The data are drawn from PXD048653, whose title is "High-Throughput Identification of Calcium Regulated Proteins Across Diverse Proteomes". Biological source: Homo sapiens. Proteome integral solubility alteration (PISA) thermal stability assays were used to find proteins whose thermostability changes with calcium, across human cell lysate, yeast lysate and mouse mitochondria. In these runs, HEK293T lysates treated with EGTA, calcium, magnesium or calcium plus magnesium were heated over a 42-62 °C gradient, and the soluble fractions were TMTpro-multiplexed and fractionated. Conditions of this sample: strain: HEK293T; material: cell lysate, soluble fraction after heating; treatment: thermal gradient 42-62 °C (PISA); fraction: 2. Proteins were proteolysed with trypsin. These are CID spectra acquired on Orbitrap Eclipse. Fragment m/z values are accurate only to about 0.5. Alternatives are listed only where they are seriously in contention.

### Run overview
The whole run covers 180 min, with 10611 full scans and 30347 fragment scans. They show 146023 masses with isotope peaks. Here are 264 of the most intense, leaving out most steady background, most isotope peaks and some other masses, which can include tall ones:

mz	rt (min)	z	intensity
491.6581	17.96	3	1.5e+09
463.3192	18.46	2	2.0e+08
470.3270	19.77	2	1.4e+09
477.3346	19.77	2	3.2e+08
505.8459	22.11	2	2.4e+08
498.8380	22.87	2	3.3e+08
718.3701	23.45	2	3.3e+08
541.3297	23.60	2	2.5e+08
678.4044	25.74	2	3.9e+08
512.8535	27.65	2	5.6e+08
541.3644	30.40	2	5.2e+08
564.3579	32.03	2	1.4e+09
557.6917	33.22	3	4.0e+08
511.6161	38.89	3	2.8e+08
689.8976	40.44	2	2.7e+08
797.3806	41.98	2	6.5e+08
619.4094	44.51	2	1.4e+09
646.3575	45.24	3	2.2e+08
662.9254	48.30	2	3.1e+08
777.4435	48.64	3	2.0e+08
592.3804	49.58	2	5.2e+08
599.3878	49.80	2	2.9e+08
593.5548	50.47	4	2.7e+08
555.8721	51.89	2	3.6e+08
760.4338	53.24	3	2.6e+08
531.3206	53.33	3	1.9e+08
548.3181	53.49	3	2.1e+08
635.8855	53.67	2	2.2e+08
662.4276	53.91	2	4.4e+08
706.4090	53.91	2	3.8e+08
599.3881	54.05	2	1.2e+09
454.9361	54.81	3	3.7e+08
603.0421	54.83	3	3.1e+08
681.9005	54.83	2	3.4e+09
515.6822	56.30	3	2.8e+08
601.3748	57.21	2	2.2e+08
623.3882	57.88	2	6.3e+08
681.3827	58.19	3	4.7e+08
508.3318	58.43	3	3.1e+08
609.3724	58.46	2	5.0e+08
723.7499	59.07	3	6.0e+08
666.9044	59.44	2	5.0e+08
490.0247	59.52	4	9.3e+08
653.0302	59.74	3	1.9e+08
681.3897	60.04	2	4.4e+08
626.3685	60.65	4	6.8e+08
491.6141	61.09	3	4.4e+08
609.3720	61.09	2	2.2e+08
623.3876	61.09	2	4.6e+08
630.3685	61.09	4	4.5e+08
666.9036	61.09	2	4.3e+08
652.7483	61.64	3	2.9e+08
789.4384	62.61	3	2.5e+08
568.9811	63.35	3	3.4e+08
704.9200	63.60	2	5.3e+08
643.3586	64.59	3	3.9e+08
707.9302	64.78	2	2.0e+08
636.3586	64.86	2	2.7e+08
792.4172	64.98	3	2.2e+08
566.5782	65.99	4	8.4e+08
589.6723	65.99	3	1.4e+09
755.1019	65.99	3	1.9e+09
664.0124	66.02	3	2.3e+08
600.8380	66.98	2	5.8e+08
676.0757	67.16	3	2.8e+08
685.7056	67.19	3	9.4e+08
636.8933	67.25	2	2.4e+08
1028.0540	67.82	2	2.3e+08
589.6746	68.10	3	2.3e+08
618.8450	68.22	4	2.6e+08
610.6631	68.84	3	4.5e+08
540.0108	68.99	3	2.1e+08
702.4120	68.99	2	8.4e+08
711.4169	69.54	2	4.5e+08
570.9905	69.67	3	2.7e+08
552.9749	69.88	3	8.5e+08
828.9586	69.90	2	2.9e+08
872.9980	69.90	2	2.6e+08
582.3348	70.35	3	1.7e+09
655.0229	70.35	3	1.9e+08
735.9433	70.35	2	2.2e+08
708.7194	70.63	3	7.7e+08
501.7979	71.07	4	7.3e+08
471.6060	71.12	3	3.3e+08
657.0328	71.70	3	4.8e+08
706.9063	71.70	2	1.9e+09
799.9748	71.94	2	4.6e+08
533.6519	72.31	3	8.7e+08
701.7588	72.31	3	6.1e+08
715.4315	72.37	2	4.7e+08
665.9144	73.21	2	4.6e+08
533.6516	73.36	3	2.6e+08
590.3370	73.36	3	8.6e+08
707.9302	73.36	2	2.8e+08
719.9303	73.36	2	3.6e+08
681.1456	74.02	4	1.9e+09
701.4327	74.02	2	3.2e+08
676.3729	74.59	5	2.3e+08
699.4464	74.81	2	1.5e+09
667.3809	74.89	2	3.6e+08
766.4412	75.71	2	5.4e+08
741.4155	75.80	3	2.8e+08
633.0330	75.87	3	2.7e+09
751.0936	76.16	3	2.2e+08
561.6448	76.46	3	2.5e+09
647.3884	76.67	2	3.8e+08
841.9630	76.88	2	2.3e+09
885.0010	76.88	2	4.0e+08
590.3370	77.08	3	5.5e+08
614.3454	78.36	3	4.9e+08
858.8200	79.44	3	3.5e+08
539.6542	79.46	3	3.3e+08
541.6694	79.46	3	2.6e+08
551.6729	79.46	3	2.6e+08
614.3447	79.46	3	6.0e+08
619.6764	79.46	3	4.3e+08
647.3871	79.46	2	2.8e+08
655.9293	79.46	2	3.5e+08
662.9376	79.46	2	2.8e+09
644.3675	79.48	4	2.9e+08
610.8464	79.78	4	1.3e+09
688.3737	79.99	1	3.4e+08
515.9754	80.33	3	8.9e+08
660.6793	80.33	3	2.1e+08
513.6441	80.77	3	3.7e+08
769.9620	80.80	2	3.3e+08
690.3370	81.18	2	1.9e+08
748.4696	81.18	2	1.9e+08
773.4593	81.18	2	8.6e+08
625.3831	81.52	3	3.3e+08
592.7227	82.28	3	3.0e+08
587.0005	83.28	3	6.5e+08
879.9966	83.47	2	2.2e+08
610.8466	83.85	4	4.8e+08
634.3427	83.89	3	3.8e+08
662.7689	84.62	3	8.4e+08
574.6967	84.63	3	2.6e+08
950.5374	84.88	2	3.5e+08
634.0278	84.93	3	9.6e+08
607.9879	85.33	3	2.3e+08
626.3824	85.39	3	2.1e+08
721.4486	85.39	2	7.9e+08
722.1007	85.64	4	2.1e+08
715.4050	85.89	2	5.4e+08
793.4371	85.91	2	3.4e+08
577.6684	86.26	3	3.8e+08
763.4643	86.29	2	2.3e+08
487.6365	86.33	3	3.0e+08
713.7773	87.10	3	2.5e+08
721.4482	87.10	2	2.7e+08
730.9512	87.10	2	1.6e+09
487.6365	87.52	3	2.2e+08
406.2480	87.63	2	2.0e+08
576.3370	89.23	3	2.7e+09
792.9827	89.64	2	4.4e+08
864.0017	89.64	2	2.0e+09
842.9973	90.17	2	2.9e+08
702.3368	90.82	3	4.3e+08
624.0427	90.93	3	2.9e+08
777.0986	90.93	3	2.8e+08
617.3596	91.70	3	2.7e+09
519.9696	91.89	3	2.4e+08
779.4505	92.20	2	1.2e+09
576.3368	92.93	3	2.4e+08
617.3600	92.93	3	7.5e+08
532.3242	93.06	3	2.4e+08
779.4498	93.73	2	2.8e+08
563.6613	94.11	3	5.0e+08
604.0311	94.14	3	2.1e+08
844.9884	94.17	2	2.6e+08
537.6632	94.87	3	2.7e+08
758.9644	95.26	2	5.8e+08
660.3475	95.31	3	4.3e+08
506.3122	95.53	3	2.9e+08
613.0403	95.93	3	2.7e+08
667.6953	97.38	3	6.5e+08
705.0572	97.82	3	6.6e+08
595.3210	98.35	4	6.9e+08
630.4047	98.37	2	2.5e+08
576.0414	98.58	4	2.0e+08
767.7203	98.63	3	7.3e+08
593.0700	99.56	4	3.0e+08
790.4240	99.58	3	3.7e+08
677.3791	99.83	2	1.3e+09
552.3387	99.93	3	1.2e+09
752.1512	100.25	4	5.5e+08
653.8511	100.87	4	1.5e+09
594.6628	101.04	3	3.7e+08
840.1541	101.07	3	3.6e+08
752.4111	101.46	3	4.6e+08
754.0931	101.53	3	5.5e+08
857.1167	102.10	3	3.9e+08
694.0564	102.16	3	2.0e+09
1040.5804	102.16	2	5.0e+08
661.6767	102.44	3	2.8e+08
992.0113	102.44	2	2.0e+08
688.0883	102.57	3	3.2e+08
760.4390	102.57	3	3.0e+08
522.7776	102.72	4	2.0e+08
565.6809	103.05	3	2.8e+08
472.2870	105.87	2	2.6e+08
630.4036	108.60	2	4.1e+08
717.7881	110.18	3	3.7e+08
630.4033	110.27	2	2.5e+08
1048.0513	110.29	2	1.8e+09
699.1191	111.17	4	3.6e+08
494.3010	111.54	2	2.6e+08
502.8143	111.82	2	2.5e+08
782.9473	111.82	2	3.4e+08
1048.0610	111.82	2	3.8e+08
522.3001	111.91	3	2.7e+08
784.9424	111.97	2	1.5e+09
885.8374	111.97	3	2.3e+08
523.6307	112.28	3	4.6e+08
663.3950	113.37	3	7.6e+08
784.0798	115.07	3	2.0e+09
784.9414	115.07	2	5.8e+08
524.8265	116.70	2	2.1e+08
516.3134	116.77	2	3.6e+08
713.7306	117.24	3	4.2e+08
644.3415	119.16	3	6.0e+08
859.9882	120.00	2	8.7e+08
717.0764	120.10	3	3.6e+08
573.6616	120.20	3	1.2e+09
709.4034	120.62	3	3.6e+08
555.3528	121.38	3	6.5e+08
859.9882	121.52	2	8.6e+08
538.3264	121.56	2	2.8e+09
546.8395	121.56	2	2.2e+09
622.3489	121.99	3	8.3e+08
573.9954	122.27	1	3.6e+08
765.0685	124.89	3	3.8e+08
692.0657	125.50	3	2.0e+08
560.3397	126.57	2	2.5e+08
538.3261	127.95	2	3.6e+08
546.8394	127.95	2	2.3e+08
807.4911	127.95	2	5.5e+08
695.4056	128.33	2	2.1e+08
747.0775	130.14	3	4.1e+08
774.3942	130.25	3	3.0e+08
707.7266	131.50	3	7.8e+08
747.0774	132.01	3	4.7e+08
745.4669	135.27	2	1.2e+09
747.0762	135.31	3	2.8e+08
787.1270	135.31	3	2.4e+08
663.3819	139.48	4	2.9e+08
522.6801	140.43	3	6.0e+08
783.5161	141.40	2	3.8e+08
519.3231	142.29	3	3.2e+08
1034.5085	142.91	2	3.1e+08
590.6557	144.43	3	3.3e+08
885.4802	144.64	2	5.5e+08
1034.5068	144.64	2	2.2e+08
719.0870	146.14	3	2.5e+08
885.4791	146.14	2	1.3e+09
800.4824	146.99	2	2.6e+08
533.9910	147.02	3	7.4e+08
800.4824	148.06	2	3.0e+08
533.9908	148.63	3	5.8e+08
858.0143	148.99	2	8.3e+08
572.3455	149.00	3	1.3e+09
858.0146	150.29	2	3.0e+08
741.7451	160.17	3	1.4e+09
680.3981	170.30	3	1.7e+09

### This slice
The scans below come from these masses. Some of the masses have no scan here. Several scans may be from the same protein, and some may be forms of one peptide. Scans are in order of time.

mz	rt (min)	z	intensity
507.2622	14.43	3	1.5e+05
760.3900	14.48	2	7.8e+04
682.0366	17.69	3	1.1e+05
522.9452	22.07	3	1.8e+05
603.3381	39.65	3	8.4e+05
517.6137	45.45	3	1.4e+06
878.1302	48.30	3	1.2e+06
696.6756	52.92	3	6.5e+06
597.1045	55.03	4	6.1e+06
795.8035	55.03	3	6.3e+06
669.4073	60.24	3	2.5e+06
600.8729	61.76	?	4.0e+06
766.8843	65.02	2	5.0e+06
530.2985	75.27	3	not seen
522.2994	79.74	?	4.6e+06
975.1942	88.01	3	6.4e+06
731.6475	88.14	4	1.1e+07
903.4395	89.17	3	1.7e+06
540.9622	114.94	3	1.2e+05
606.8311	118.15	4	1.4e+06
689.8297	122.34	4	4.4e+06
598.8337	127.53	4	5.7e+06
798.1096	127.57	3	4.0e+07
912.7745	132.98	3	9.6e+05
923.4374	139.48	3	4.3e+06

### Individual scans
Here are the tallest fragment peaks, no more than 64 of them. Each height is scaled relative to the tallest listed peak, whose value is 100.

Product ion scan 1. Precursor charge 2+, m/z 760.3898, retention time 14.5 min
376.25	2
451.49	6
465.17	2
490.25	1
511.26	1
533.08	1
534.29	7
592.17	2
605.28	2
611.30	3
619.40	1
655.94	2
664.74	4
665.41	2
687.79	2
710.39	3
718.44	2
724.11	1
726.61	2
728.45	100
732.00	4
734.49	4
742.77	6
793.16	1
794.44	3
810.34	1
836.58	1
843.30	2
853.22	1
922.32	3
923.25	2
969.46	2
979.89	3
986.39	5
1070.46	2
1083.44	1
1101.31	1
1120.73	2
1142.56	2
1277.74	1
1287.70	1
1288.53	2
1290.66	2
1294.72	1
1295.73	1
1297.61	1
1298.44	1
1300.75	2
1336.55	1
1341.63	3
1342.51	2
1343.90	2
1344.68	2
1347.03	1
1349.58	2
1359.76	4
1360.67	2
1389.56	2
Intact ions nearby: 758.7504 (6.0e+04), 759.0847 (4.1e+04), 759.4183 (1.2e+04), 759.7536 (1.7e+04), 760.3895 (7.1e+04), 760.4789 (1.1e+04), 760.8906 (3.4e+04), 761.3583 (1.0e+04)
Suggested sequence: [TMTpro]-NDMEQM[Oxidation]K[TMTpro], strong; alternatively [TMTpro]-NDM[Oxidation]EQMK[TMTpro], very weak
The fragments leave the site open.
Peak identities for the leading candidate: 451.49 is y1, 986.39 is y5, 534.29 is b2, 794.44 is b4, 922.32 is b5, 923.25 is b5 iso1

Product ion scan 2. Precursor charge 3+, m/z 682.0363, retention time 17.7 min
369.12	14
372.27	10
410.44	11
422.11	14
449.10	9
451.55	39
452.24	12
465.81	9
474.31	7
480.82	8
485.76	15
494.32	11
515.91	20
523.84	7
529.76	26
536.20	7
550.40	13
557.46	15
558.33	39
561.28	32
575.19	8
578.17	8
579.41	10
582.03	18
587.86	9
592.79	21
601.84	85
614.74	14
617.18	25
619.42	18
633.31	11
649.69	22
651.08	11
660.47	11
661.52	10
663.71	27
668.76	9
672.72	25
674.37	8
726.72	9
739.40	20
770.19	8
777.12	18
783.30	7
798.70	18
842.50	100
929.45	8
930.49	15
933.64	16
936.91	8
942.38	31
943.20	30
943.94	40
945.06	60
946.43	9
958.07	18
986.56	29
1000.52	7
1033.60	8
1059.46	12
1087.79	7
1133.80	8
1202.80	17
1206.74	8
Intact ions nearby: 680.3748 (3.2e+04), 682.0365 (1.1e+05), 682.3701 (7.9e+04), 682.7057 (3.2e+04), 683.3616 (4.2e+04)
Suggested sequence: [TMTpro]-RAGGGGGLGAGSPALSGGQGR, strong
Peak identities: 474.31 is y5, 561.28 is y6, 674.37 is y7, 842.50 is y9, 929.45 is y10, 986.56 is y11, 614.74 is y14(2+), 930.49 is b8, 1202.80 is b12, 601.84 is b12(2+), 777.12 is b16-H2O(2+), 529.76 is b10(2+) or y12(2+)

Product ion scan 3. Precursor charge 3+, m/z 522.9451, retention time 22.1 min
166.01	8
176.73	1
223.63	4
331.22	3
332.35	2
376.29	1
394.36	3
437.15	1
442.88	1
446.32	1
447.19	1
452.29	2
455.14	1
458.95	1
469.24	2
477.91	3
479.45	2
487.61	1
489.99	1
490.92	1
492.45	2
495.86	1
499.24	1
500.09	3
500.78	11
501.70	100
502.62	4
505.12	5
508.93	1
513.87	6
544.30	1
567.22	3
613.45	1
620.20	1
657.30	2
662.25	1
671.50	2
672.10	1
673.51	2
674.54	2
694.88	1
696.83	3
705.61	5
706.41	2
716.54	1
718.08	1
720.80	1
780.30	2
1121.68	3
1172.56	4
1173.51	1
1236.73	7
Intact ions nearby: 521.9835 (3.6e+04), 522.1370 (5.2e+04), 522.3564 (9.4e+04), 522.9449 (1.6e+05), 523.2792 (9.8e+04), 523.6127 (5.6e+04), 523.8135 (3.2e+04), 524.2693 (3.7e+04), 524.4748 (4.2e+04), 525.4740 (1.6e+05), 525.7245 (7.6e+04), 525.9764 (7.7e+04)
Suggested sequence: [TMTpro]-M[Oxidation]DNVLIDDRR, very strong
Peak identities: 331.22 is y2, 166.01 is y2(2+), 223.63 is y3(2+), 674.54 is y5, 394.36 is y6(2+), 500.78 is y8(2+), 567.22 is b2, 780.30 is b4, 1121.68 is b7, 1236.73 is b8, 696.83 is b9(2+)

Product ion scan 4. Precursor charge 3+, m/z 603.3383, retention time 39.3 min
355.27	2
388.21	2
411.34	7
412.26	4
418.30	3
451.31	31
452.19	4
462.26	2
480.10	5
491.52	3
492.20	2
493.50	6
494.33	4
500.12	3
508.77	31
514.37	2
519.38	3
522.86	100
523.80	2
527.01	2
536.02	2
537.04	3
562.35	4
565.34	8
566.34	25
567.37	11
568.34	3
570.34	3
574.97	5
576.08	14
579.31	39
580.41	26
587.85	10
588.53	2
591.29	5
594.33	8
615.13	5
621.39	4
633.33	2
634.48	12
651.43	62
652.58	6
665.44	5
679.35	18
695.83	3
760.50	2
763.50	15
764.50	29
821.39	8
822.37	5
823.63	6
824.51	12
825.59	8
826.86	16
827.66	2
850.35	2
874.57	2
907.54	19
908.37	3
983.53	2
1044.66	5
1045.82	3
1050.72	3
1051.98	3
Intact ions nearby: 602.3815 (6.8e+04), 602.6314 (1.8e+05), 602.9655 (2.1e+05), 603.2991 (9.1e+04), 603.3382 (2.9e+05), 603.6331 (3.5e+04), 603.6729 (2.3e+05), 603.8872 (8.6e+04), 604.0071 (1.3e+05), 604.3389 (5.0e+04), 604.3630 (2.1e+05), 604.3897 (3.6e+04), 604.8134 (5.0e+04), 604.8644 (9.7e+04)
Suggested sequence: [TMTpro]-ITDESGHLAEK[TMTpro], very strong
Peak identities: 580.41 is y2, 651.43 is y3, 764.50 is y4, 587.85 is y8(2+), 418.30 is b1, 519.38 is b2, 634.48 is b3, 763.50 is b4, 907.54 is b6, 1044.66 is b7, 522.86 is b7(2+), 579.31 is b8(2+), 679.35 is b10(2+), 562.35 is y2-H2O, 451.31 is y1 or y5(2+), 652.58 is y3 iso1, 908.37 is b6 iso1, 1045.82 is b7 iso1

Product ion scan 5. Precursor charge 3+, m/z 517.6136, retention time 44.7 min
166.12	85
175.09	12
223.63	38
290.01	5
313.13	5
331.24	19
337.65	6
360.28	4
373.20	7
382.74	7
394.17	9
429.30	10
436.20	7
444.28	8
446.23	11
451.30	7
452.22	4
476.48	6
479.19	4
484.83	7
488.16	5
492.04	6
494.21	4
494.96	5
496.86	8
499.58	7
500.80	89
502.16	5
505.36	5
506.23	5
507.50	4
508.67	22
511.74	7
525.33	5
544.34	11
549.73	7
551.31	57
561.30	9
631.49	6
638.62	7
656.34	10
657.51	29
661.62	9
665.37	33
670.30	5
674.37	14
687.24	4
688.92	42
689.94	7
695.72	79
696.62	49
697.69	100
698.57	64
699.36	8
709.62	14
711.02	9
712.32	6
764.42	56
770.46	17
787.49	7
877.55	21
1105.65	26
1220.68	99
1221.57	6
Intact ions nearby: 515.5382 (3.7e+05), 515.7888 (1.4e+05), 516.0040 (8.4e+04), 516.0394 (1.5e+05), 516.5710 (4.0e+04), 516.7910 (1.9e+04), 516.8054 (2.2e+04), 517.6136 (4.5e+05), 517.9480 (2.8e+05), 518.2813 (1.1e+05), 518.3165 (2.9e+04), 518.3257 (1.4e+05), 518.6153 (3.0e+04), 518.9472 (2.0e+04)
Compared with scan 3, the neutral mass is about 15.99 Da lighter. Recurring here: that scan's y2, y2(2+), y3(2+), y5, y6(2+) and y8(2+). Shifted by that mass, divided by the ion's charge: that scan's b2 to 551.31, b4 to 764.42, b7 to 1105.65, b8 to 1220.68, b9(2+) to 688.92.
Suggested sequence: [TMTpro]-MDNVLIDDRR, very strong
Peak identities: 175.09 is y1, 331.24 is y2, 166.12 is y2(2+), 446.23 is y3, 223.63 is y3(2+), 561.30 is y4, 674.37 is y5, 337.65 is y5(2+), 787.49 is y6, 394.17 is y6(2+), 500.80 is y8(2+), 436.20 is b1, 551.31 is b2, 665.37 is b3, 764.42 is b4, 877.55 is b5, 1105.65 is b7, 1220.68 is b8, 688.92 is b9(2+), 429.30 is y3-NH3, 656.34 is y5-H2O, 770.46 is y6-NH3, 544.34 is b7-H2O(2+) or y4-NH3, 1221.57 is b8 iso1

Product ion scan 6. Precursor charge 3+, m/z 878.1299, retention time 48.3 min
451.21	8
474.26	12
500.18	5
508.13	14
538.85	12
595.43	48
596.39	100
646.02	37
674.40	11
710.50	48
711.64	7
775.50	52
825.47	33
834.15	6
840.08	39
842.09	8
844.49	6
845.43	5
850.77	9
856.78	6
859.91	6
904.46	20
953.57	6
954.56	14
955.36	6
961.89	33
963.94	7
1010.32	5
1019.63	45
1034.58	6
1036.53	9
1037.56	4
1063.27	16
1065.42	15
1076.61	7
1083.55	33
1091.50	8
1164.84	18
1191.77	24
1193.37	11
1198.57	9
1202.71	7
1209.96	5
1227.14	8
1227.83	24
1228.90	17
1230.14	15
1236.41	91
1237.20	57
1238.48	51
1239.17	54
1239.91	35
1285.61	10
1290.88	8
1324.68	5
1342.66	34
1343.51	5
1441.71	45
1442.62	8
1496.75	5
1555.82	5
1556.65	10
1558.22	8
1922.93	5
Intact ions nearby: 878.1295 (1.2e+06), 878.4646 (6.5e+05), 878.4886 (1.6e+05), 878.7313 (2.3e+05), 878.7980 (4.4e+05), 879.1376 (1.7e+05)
Suggested sequence: [TMTpro]-PK[TMTpro]IEDVGSDEEDDSGK[TMTpro], very strong
Peak identities: 451.21 is y1, 595.43 is y3, 710.50 is y4, 825.47 is y5, 954.56 is y6, 1083.55 is y7, 1198.57 is y8, 1285.61 is y9, 1342.66 is y10, 1441.71 is y11, 1556.65 is y12, 474.26 is b3(2+), 1076.61 is b4, 538.85 is b4(2+), 1191.77 is b5, 596.39 is b5(2+), 1290.88 is b6, 646.02 is b6(2+), 674.40 is b7(2+), 775.50 is b9(2+), 840.08 is b10(2+), 904.46 is b11(2+), 1922.93 is b12, 961.89 is b12(2+), 1019.63 is b13(2+), 1063.27 is b14(2+), 1091.50 is b15(2+), 1324.68 is y10-H2O, 711.64 is y4 iso1, 1343.51 is y10 iso1, 1442.62 is y11 iso1

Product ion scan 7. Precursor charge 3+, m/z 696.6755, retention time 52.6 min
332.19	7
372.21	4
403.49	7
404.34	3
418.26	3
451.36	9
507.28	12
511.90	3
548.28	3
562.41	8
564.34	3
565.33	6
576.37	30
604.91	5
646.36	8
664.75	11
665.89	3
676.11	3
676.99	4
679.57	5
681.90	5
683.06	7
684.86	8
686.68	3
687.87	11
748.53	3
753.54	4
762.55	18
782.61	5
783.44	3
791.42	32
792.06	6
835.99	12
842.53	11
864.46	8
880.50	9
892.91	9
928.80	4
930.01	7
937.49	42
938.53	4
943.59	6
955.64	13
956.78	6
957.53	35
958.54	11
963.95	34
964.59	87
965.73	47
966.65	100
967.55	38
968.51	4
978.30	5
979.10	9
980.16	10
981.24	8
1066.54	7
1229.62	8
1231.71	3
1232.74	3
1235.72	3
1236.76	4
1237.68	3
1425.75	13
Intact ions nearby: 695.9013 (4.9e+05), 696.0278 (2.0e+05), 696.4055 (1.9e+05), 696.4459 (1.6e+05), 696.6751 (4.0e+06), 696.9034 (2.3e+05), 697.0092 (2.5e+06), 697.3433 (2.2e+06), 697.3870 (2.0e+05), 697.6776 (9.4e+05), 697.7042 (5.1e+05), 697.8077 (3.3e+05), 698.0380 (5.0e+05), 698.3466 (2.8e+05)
Suggested sequence: [TMTpro]-SDRPVYEGPSMFGGER, very strong
Peak identities: 418.26 is y4, 565.33 is y5, 880.50 is y8, 937.49 is y9, 1066.54 is y10, 1229.62 is y11, 664.75 is y12(2+), 1425.75 is y13, 791.42 is y14(2+), 507.28 is b2, 511.90 is b6(2+), 576.37 is b7(2+), 604.91 is b8(2+), 762.55 is b11(2+), 835.99 is b12(2+), 864.46 is b13(2+), 892.91 is b14(2+), 957.53 is b15(2+), 548.28 is y5-NH3, 646.36 is b3-NH3, 842.53 is b5-NH3, 687.87 is b10-H2O(2+), 938.53 is y9 iso1

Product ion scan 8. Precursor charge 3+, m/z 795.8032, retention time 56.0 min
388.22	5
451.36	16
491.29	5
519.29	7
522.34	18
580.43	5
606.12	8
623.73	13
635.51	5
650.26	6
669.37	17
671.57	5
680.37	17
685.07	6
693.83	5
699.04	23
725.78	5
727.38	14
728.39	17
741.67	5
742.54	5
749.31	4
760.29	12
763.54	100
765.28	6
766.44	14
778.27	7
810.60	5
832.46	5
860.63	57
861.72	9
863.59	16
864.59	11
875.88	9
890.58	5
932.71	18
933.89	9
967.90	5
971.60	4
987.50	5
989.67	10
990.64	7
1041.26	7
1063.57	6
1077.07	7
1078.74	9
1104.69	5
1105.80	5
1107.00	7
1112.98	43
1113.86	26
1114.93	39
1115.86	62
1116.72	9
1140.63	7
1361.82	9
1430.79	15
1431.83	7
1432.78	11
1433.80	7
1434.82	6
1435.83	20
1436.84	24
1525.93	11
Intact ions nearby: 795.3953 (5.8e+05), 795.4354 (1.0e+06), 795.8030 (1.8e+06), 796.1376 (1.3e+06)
Suggested sequence: [TMTpro]-TLSC[Carbamidomethyl]PTK[TMTpro]EPQIAK[TMTpro], very strong
Peak identities: 451.36 is y1, 522.34 is y2, 635.51 is y3, 763.54 is y4, 860.63 is y5, 989.67 is y6, 810.60 is y9(2+), 890.58 is y10(2+), 519.29 is b2, 766.44 is b4, 863.59 is b5, 699.04 is b7(2+), 1525.93 is b8, 875.88 is b10(2+), 932.71 is b11(2+), 971.60 is y6-H2O, 861.72 is y5 iso1, 864.59 is b5 iso1

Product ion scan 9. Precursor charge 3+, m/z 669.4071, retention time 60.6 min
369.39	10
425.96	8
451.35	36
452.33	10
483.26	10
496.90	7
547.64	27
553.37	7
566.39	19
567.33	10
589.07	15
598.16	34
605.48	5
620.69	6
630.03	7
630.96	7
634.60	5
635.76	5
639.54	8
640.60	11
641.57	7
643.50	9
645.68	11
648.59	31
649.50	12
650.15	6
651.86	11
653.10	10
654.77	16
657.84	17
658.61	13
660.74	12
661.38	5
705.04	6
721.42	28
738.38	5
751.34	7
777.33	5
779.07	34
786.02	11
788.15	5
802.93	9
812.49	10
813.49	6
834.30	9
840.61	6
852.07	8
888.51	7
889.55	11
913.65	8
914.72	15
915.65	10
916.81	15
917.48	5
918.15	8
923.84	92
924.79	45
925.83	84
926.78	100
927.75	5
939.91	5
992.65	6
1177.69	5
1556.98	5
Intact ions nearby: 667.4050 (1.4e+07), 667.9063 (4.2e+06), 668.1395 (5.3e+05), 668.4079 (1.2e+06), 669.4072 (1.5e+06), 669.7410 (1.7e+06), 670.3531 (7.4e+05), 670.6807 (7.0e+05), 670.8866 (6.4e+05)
Suggested sequence: [TMTpro]-K[TMTpro]INETFVDK[TMTpro], very strong
Peak identities: 451.35 is y1, 566.39 is y2, 812.49 is y4, 913.65 is y5, 369.39 is b1(2+), 425.96 is b2(2+), 483.26 is b3(2+), 547.64 is b4(2+), 598.16 is b5(2+), 721.42 is b7(2+), 1177.69 is b5-NH3, 589.07 is b5-H2O(2+), 452.33 is y1 iso1, 813.49 is y4 iso1

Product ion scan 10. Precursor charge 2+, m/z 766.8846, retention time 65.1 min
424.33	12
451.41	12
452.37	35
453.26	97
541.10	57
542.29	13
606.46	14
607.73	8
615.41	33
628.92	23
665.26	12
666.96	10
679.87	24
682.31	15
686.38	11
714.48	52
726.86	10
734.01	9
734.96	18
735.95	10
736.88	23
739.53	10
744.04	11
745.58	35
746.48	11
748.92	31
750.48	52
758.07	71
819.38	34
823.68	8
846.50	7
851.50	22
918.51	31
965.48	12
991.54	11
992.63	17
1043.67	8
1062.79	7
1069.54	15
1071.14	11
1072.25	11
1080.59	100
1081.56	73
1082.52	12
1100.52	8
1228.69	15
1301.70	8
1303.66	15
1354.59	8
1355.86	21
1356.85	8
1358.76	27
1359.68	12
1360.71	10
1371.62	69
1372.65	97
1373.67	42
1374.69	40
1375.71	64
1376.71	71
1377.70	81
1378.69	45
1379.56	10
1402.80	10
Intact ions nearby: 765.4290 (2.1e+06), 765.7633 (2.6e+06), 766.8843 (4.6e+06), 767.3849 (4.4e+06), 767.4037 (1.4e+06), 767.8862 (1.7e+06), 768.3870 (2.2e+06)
Suggested sequence: [TMTpro]-FYVHNDMFR, very strong
Peak identities: 453.26 is y3, 682.31 is y5, 819.38 is y6, 918.51 is y7, 1081.56 is y8, 452.37 is b1, 615.41 is b2, 714.48 is b3, 851.50 is b4, 965.48 is b5, 1080.59 is b6, 606.46 is b7(2+), 1358.76 is b8, 679.87 is b8(2+), 1062.79 is b6-H2O, 424.33 is a1, 686.38 is a3, 823.68 is a4, 541.10 is b6(2+) or y8(2+), 758.07 is precursor-H2O(2+), 1082.52 is y8 iso1, 1359.68 is b8 iso1

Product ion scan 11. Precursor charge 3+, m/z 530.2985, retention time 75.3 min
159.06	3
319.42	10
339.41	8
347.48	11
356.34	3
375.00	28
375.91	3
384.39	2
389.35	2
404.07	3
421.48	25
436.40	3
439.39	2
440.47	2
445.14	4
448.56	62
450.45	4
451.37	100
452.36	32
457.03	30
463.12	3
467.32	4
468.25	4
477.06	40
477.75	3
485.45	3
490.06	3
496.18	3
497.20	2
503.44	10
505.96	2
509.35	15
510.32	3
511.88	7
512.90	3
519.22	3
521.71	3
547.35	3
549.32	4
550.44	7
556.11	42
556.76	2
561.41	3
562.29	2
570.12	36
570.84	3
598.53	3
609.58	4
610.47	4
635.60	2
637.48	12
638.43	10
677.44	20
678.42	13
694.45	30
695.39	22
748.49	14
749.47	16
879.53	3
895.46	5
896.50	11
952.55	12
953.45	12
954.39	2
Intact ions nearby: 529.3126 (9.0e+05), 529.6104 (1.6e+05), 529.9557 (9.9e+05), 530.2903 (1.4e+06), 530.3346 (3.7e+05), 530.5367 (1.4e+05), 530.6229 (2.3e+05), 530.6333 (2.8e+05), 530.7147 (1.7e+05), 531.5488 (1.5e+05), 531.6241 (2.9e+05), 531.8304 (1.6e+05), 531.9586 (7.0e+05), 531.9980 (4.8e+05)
Suggested sequence: [TMTpro]-MLQAM[Oxidation]GWK[TMTpro], very strong
Peak identities: 451.37 is y1, 637.48 is y2, 319.42 is y2(2+), 694.45 is y3, 421.48 is y4(2+), 457.03 is y5(2+), 436.40 is b1, 549.32 is b2, 677.44 is b3, 339.41 is b3(2+), 748.49 is b4, 375.00 is b4(2+), 895.46 is b5, 448.56 is b5(2+), 952.55 is b6, 477.06 is b6(2+), 570.12 is b7(2+), 159.06 is imm(W), 452.36 is y1 iso1

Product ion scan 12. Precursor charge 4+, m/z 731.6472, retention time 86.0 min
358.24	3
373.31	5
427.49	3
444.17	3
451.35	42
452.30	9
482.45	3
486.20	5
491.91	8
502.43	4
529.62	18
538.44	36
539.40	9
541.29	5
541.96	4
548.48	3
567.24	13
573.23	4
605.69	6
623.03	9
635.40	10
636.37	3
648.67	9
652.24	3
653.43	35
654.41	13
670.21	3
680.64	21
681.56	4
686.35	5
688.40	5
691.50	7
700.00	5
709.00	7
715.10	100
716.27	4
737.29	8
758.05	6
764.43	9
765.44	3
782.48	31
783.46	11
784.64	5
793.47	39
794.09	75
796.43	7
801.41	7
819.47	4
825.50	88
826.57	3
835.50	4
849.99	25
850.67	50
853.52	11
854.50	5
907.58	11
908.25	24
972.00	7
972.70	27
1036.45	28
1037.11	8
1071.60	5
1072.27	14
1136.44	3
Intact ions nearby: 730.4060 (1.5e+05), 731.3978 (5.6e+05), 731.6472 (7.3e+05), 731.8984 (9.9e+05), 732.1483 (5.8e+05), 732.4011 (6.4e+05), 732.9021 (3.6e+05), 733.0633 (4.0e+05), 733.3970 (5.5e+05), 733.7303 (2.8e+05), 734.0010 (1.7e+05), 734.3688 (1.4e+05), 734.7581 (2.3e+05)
Suggested sequence: [TMTpro]-QDTK[TMTpro]YDLILDEQAEDSK[TMTpro], very strong
Peak identities: 451.35 is y1, 538.44 is y2, 653.43 is y3, 782.48 is y4, 853.52 is y5, 548.48 is b2, 623.03 is b5(2+), 680.64 is b6(2+), 793.47 is b8(2+), 849.99 is b9(2+), 907.58 is b10(2+), 972.00 is b11(2+), 1036.45 is b12(2+), 1071.60 is b13(2+), 635.40 is y3-H2O, 764.43 is y4-H2O, 835.50 is y5-H2O, 452.30 is y1 iso1, 539.40 is y2 iso1, 654.41 is y3 iso1, 783.46 is y4 iso1, 854.50 is y5 iso1

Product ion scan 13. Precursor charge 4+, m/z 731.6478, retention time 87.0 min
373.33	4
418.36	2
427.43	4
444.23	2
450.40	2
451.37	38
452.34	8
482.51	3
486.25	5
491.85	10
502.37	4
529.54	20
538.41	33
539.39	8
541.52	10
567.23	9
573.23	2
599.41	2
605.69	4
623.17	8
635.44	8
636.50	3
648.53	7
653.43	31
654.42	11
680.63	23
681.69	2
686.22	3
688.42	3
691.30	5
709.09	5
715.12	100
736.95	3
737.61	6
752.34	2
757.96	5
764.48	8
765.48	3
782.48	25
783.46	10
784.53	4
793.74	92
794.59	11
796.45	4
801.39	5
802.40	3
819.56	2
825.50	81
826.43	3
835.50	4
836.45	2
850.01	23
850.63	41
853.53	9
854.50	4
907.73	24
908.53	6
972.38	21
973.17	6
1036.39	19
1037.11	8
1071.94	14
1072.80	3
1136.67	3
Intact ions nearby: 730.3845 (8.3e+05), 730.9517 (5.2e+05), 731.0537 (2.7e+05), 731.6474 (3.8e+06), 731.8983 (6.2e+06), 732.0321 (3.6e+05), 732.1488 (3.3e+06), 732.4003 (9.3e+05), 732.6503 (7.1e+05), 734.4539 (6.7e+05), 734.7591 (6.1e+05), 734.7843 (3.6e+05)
The same precursor as scan 12. The peaks in common include that scan's b11(2+), b12(2+), b13(2+), y1, y2, y3, y4 and y5.
Suggested sequence: [TMTpro]-QDTK[TMTpro]YDLILDEQAEDSK[TMTpro], very strong
Peak identities: 451.37 is y1, 538.41 is y2, 653.43 is y3, 782.48 is y4, 853.53 is y5, 541.52 is b4(2+), 623.17 is b5(2+), 680.63 is b6(2+), 736.95 is b7(2+), 793.74 is b8(2+), 850.01 is b9(2+), 907.73 is b10(2+), 972.38 is b11(2+), 1036.39 is b12(2+), 1071.94 is b13(2+), 635.44 is y3-H2O, 764.48 is y4-H2O, 835.50 is y5-H2O, 452.34 is y1 iso1, 539.39 is y2 iso1, 654.42 is y3 iso1, 783.46 is y4 iso1, 854.50 is y5 iso1

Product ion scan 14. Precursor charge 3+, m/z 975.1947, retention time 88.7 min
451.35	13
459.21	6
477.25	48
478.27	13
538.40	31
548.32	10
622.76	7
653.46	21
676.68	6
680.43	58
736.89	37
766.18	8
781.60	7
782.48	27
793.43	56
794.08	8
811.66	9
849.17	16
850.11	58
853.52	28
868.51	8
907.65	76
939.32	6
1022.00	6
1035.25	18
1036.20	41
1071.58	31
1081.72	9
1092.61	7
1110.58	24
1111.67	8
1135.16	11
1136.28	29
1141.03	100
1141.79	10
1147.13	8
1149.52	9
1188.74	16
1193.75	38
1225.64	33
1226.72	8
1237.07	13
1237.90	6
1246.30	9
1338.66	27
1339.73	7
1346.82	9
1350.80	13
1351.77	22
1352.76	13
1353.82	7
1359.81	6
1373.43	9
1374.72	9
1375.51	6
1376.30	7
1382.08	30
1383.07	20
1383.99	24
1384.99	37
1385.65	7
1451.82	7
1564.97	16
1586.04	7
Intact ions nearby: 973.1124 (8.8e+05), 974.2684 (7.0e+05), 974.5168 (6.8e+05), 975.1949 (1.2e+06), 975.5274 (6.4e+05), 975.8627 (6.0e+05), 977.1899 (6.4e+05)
Same neutral mass as scan 13, in a different charge state, but 2 min later. Recurring here: scan 13's b10(2+), b12(2+), b13(2+), y1, y2, y3, y4 and y5.
Suggested sequence: [TMTpro]-QDTK[TMTpro]YDLILDEQAEDSK[TMTpro], very strong
Peak identities: 451.35 is y1, 538.40 is y2, 653.46 is y3, 782.48 is y4, 853.52 is y5, 1110.58 is y7, 1225.64 is y8, 1338.66 is y9, 1451.82 is y10, 1564.97 is y11, 1188.74 is y15(2+), 1246.30 is y16(2+), 548.32 is b2, 1081.72 is b4, 1359.81 is b6, 680.43 is b6(2+), 736.89 is b7(2+), 1586.04 is b8, 793.43 is b8(2+), 850.11 is b9(2+), 907.65 is b10(2+), 1036.20 is b12(2+), 1071.58 is b13(2+), 1136.28 is b14(2+), 1193.75 is b15(2+), 1092.61 is y7-H2O, 1237.07 is b16(2+) or y16-H2O(2+), 1111.67 is y7 iso1, 1339.73 is y9 iso1

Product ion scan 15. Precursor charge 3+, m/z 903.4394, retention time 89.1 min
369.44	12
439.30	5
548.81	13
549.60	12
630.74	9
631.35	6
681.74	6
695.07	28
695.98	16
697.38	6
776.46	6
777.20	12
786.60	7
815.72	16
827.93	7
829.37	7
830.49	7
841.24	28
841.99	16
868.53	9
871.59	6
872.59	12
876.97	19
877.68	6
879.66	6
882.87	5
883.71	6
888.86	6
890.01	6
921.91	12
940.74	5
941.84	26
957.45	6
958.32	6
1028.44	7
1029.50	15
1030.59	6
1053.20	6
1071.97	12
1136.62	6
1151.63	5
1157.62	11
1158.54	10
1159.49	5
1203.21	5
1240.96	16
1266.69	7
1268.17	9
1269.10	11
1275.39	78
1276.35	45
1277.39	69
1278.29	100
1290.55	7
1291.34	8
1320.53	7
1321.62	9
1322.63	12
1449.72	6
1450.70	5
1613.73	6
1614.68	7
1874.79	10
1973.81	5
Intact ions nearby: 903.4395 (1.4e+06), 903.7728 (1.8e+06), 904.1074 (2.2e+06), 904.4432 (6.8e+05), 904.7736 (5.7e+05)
Suggested sequence: [TMTpro]-K[TMTpro]VMEYEYEAEMEETYR, strong
Peak identities: 439.30 is y3, 697.38 is y5, 957.45 is y7, 1028.44 is y8, 1157.62 is y9, 1320.53 is y10, 1449.72 is y11, 871.59 is y13(2+), 369.44 is b1(2+), 548.81 is b4(2+), 630.74 is b5(2+), 695.07 is b6(2+), 776.46 is b7(2+), 841.24 is b8(2+), 1158.54 is y9 iso1, 1450.70 is y11 iso1

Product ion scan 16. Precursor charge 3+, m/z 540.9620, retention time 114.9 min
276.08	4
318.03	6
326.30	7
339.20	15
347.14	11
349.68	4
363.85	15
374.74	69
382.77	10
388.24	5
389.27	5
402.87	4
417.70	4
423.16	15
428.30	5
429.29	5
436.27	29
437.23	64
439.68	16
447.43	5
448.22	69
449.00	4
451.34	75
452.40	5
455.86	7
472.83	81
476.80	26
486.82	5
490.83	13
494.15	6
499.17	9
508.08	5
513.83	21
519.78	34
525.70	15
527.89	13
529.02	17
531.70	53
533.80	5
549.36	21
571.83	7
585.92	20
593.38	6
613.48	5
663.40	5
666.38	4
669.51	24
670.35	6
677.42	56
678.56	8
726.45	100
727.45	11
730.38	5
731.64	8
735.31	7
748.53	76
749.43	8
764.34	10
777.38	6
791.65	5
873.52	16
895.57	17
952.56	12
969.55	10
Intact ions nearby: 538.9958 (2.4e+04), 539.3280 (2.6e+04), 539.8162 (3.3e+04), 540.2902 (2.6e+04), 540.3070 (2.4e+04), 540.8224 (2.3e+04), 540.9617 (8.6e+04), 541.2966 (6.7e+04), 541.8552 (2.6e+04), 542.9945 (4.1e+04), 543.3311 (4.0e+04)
Against scan 11, the neutral mass is about 31.99 Da heavier. The peaks in common include scan 11's b3, b4, b4(2+), b5, b5(2+), b6, b6(2+) and y1. Moved by the same mass, divided by the ion's charge: that scan's b7(2+) to 585.92, y2 to 669.51, y3 to 726.45, y4(2+) to 437.23, y5(2+) to 472.83.
Suggested sequence: [TMTpro]-MLQAM[Oxidation]GW[Dioxidation]K[TMTpro], strong
Peak identities: 451.34 is y1, 669.51 is y2, 726.45 is y3, 363.85 is y3(2+), 873.52 is y4, 437.23 is y4(2+), 472.83 is y5(2+), 593.38 is y7(2+), 436.27 is b1, 549.36 is b2, 677.42 is b3, 748.53 is b4, 374.74 is b4(2+), 895.57 is b5, 448.22 is b5(2+), 952.56 is b6, 476.80 is b6(2+), 585.92 is b7(2+), 452.40 is y1 iso1, 670.35 is y2 iso1, 678.56 is b3 iso1, 727.45 is y3 iso1, 749.43 is b4 iso1

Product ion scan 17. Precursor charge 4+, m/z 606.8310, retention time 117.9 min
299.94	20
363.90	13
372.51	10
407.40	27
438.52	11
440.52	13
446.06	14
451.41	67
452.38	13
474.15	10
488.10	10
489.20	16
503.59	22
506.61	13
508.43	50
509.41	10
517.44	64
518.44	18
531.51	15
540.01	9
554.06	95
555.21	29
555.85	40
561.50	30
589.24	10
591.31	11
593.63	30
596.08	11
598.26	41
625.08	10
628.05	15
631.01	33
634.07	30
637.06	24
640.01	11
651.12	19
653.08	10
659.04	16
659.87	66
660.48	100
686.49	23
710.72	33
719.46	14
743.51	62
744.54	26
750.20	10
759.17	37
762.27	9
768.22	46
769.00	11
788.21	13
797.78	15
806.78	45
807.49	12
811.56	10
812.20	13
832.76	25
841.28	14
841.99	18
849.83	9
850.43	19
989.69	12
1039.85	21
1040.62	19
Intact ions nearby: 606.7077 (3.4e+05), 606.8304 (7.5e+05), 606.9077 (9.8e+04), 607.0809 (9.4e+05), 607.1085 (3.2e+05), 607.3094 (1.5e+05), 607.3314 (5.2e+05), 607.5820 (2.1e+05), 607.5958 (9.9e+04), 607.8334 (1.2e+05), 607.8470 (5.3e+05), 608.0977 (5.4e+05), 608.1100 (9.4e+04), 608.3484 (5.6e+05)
Suggested sequence: [TMTpro]-VLPEFDTPGHTLSW[Dioxidation]GK[TMTpro], strong
Peak identities: 451.41 is y1, 508.43 is y2, 407.40 is y4(2+), 659.87 is y9(2+), 710.72 is y10(2+), 768.22 is y11(2+), 517.44 is b2, 743.51 is b4, 631.01 is b9(2+), 750.20 is b11(2+), 806.78 is b12(2+), 452.38 is y1 iso1, 509.41 is y2 iso1, 518.44 is b2 iso1, 744.54 is b4 iso1

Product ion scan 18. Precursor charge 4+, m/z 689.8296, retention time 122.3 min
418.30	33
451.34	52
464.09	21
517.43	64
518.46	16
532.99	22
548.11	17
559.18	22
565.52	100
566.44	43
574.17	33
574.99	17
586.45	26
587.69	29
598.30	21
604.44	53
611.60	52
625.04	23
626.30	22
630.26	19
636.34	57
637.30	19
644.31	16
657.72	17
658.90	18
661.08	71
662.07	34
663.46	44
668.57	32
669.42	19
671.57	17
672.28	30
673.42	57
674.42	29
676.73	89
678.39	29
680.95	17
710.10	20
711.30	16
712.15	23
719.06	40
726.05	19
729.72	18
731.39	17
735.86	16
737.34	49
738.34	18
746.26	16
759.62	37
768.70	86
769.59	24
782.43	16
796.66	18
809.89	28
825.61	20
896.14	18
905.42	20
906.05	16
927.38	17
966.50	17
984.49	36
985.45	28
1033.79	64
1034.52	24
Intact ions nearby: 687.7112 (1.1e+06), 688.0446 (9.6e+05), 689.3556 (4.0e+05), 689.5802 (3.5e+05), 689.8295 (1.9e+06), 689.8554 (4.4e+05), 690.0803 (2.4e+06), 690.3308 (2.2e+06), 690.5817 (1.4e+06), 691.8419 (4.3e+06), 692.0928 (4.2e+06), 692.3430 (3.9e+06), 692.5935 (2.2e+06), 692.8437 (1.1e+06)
Suggested sequence: [TMTpro]-LVSSPC[Carbamidomethyl]C[Carbamidomethyl]IVTSTYGW[Trp->Kynurenin]TANM[Oxidation]ER, strong
Peak identities: 451.34 is y3, 636.34 is y5, 737.34 is y6, 927.38 is y7, 984.49 is y8, 625.04 is y10(2+), 668.57 is y11(2+), 719.06 is y12(2+), 768.70 is y13(2+), 1033.79 is y17(2+), 418.30 is b1, 517.43 is b2, 604.44 is b3, 966.50 is y8-H2O, 586.45 is b3-H2O, 796.66 is b12-H2O(2+), 518.46 is b2 iso1, 637.30 is y5 iso1, 738.34 is y6 iso1, 985.45 is y8 iso1

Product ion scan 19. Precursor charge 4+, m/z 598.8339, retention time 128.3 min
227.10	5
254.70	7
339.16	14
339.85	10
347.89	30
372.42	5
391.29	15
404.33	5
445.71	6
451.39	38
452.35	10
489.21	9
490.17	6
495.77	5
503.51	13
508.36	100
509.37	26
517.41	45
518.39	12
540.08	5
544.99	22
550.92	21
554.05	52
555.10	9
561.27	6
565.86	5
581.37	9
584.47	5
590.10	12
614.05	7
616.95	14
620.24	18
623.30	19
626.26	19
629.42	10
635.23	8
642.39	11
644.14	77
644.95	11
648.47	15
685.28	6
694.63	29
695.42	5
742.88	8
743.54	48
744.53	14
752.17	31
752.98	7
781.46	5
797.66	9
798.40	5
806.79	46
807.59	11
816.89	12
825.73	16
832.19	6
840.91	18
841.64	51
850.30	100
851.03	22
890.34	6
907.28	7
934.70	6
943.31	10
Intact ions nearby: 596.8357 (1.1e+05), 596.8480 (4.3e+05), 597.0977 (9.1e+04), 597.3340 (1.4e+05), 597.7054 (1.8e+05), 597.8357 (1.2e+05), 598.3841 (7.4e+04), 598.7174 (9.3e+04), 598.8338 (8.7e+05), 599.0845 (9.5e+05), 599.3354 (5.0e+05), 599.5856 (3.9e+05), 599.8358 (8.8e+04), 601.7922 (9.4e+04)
Against scan 17, this peptide measures about 31.99 Da lighter. Recurring here: scan 17's b2, b4, b12(2+), y1 and y2. Moved by the same mass, divided by the ion's charge: scan 17's y9(2+) to 644.14, y10(2+) to 694.63, y11(2+) to 752.17.
Suggested sequence: [TMTpro]-VLPEFDTPGHTLSWGK[TMTpro], very strong
Peak identities: 451.39 is y1, 508.36 is y2, 254.70 is y2(2+), 347.89 is y3(2+), 781.46 is y4, 644.14 is y9(2+), 694.63 is y10(2+), 752.17 is y11(2+), 825.73 is y12(2+), 550.92 is y12(3+), 626.26 is y14(3+), 404.33 is b1, 517.41 is b2, 743.54 is b4, 554.05 is b7(2+), 806.79 is b12(2+), 850.30 is b13(2+), 943.31 is b14(2+), 797.66 is b12-H2O(2+), 391.29 is y4(2+) or y8-H2O(3+), 452.35 is y1 iso1, 509.37 is y2 iso1, 518.39 is b2 iso1, 744.53 is b4 iso1

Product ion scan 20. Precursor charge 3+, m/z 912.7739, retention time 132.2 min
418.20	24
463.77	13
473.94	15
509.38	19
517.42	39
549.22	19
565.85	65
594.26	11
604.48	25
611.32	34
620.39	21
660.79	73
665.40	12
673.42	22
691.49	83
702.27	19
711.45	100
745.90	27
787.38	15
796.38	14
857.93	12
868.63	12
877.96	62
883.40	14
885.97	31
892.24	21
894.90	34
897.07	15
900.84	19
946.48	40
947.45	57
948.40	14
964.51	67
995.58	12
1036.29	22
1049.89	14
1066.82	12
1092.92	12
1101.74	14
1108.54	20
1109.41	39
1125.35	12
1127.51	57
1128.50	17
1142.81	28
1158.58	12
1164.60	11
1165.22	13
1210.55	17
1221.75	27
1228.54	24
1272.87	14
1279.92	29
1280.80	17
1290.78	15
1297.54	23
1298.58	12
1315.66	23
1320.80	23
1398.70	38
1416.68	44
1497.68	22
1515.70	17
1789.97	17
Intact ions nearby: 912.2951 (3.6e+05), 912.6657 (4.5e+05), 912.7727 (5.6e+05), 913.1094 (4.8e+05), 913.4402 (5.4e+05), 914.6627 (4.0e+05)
Compared with scan 18, this peptide measures about 19.99 Da lighter. Shared peaks include scan 18's b2 and b3. Shifted by that mass: that scan's y8 to 964.51.
Suggested sequence: [TMTpro]-LVSSPC[Carbamidomethyl]C[Carbamidomethyl]IVTSTYGWTANMER, very strong
Peak identities: 549.22 is y4, 620.39 is y5, 964.51 is y8, 1127.51 is y9, 1228.54 is y10, 1315.66 is y11, 1416.68 is y12, 1515.70 is y13, 894.90 is y15(2+), 1066.82 is y18(2+), 517.42 is b2, 604.48 is b3, 691.49 is b4, 1108.54 is b7, 1221.75 is b8, 1320.80 is b9, 711.45 is b10(2+), 418.20 is y3-NH3, 946.48 is y8-H2O, 947.45 is y8-NH3, 1210.55 is y10-H2O, 1497.68 is y13-H2O, 885.97 is y15-H2O(2+), 1101.74 is y19-H2O(2+), 673.42 is b4-H2O, 745.90 is b11-H2O(2+), 877.96 is b13-H2O(2+), 1142.81 is b18-H2O(2+), 1272.87 is b20-H2O(2+), 948.40 is y8-NH3 iso1, 1128.50 is y9 iso1

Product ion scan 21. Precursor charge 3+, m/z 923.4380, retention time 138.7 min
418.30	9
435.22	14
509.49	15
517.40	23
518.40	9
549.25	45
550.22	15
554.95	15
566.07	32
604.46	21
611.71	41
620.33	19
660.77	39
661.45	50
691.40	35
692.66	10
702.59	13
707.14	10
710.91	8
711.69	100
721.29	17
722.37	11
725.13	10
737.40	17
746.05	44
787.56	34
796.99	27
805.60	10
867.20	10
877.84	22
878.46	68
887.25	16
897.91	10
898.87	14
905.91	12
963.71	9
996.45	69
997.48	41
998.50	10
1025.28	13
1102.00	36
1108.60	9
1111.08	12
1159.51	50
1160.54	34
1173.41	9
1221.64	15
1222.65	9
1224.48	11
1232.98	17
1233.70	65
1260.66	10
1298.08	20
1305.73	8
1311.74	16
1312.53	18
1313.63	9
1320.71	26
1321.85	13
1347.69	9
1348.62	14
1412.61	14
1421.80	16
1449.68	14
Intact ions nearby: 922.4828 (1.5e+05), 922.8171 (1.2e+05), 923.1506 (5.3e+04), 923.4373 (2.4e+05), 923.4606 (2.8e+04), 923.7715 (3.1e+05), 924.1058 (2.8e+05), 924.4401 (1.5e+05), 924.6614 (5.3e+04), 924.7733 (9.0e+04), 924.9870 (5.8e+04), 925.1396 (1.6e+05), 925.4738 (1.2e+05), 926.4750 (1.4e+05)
Compared with scan 20, this peptide measures about 31.99 Da heavier. The peaks in common include that scan's b3, b4, b7, b8, b9, b10(2+), y4 and y5. Moved by the same mass: that scan's y8 to 996.45, y9 to 1159.51, y10 to 1260.66, y11 to 1347.69.
Suggested sequence: [TMTpro]-LVSSPC[Carbamidomethyl]C[Carbamidomethyl]IVTSTYGW[Dioxidation]TANMER, strong
Peak identities: 435.22 is y3, 549.25 is y4, 620.33 is y5, 721.29 is y6, 996.45 is y8, 1159.51 is y9, 1260.66 is y10, 1347.69 is y11, 725.13 is y12(2+), 418.30 is b1, 517.40 is b2, 604.46 is b3, 691.40 is b4, 1108.60 is b7, 1221.64 is b8, 1320.71 is b9, 1421.80 is b10, 711.69 is b10(2+), 805.60 is b12(2+), 887.25 is b13(2+), 1298.08 is b20(2+), 702.59 is b10-H2O(2+), 746.05 is b11-H2O(2+), 518.40 is b2 iso1, 550.22 is y4 iso1, 997.48 is y8 iso1, 1160.54 is y9 iso1, 1222.65 is b8 iso1, 1321.85 is b9 iso1

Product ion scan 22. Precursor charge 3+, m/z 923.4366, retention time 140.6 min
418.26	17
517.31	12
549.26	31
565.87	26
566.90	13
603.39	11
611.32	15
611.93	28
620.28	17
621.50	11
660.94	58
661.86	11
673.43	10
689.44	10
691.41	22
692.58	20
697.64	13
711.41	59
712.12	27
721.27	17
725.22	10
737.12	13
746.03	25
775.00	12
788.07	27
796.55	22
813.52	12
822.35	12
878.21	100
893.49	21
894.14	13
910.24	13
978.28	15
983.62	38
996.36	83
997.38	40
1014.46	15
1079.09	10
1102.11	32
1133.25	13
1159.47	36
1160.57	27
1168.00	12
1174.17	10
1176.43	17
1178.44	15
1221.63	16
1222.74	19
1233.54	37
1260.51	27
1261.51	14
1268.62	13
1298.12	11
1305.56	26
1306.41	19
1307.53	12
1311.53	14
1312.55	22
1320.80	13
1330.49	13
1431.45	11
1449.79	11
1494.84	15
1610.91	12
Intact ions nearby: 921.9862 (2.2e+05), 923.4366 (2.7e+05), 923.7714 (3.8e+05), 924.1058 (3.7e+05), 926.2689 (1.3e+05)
Same precursor as scan 21, but 2 min later. The peaks in common include scan 21's b9, b10(2+), y4, y5, y6, y8, y9 and y10.
Suggested sequence: [TMTpro]-LVSSPC[Carbamidomethyl]C[Carbamidomethyl]IVTSTYGW[Dioxidation]TANMER, strong
Peak identities: 549.26 is y4, 620.28 is y5, 721.27 is y6, 996.36 is y8, 1159.47 is y9, 1260.51 is y10, 418.26 is b1, 517.31 is b2, 691.41 is b4, 1221.63 is b8, 1320.80 is b9, 660.94 is b9(2+), 711.41 is b10(2+), 1233.54 is b19(2+), 1330.49 is y11-NH3, 673.43 is b4-H2O, 746.03 is b11-H2O(2+), 796.55 is b12-H2O(2+), 878.21 is b13-H2O(2+), 997.38 is y8 iso1, 1160.57 is y9 iso1, 1261.51 is y10 iso1

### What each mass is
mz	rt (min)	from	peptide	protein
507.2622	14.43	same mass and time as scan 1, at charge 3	[TMTpro]-NDMEQM[Oxidation]K[TMTpro] (site uncertain)	RBM10
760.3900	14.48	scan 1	[TMTpro]-NDMEQM[Oxidation]K[TMTpro] (site uncertain)	RBM10
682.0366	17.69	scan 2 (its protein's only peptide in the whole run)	[TMTpro]-RAGGGGGLGAGSPALSGGQGR	RAB12 (rests on one peptide)
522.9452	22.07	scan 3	[TMTpro]-M[Oxidation]DNVLIDDRR	PPIL4
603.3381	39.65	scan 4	[TMTpro]-ITDESGHLAEK[TMTpro]	YLPM1
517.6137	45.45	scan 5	[TMTpro]-MDNVLIDDRR	PPIL4
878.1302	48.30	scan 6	[TMTpro]-PK[TMTpro]IEDVGSDEEDDSGK[TMTpro]	HSP90AB1 (or a close relative)
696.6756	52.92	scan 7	[TMTpro]-SDRPVYEGPSMFGGER	YLPM1
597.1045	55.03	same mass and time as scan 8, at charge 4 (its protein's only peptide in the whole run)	[TMTpro]-TLSC[Carbamidomethyl]PTK[TMTpro]EPQIAK[TMTpro]	POGLUT3 (rests on one peptide)
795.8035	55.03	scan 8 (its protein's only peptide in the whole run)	[TMTpro]-TLSC[Carbamidomethyl]PTK[TMTpro]EPQIAK[TMTpro]	POGLUT3 (rests on one peptide)
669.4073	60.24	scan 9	[TMTpro]-K[TMTpro]INETFVDK[TMTpro]	PPIL4
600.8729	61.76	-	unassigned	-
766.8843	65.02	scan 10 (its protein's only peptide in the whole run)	[TMTpro]-FYVHNDMFR	G3BP2 (rests on one peptide)
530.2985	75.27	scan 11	[TMTpro]-MLQAM[Oxidation]GWK[TMTpro]	RBM10
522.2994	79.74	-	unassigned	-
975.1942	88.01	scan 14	[TMTpro]-QDTK[TMTpro]YDLILDEQAEDSK[TMTpro]	PPIL4
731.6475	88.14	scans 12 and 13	[TMTpro]-QDTK[TMTpro]YDLILDEQAEDSK[TMTpro]	PPIL4
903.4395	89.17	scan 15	[TMTpro]-K[TMTpro]VMEYEYEAEMEETYR	YLPM1
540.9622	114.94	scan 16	[TMTpro]-MLQAM[Oxidation]GW[Dioxidation]K[TMTpro]	RBM10
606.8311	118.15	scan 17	[TMTpro]-VLPEFDTPGHTLSW[Dioxidation]GK[TMTpro]	HEXB
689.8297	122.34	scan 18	[TMTpro]-LVSSPC[Carbamidomethyl]C[Carbamidomethyl]IVTSTYGW[Trp->Kynurenin]TANM[Oxidation]ER	HSP90AB1
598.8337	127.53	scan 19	[TMTpro]-VLPEFDTPGHTLSWGK[TMTpro]	HEXB
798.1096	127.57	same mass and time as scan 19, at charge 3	[TMTpro]-VLPEFDTPGHTLSWGK[TMTpro]	HEXB
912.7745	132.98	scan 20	[TMTpro]-LVSSPC[Carbamidomethyl]C[Carbamidomethyl]IVTSTYGWTANMER	HSP90AB1
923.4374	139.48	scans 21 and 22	[TMTpro]-LVSSPC[Carbamidomethyl]C[Carbamidomethyl]IVTSTYGW[Dioxidation]TANMER	HSP90AB1

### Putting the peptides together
- Scans 1, 11 and 16: 2 peptides of RNA-binding protein 10 (RBM10, P98175). These scans cover residues 807-813 and 865-872 of its 930 residues.
- Scans 3, 5, 9, 12, 13 and 14: 3 peptides of Peptidyl-prolyl cis-trans isomerase-like 4 (PPIL4, Q8WUA2). These scans cover residues 138-146, 301-310 and 359-375 of its 492 residues.
- Scans 4, 7 and 15: 3 peptides of YLP motif-containing protein 1 (YLPM1, P49750). These scans cover residues 1770-1785, 1895-1910 and 2128-2138 of its 2146 residues.
- Scans 6, 18, 20, 21 and 22: 2 peptides of Heat shock protein HSP 90-beta (HSP90AB1, P08238). These scans cover residues 248-263 and 584-604 of its 724 residues. 1 of the peptides could also come from a close relative.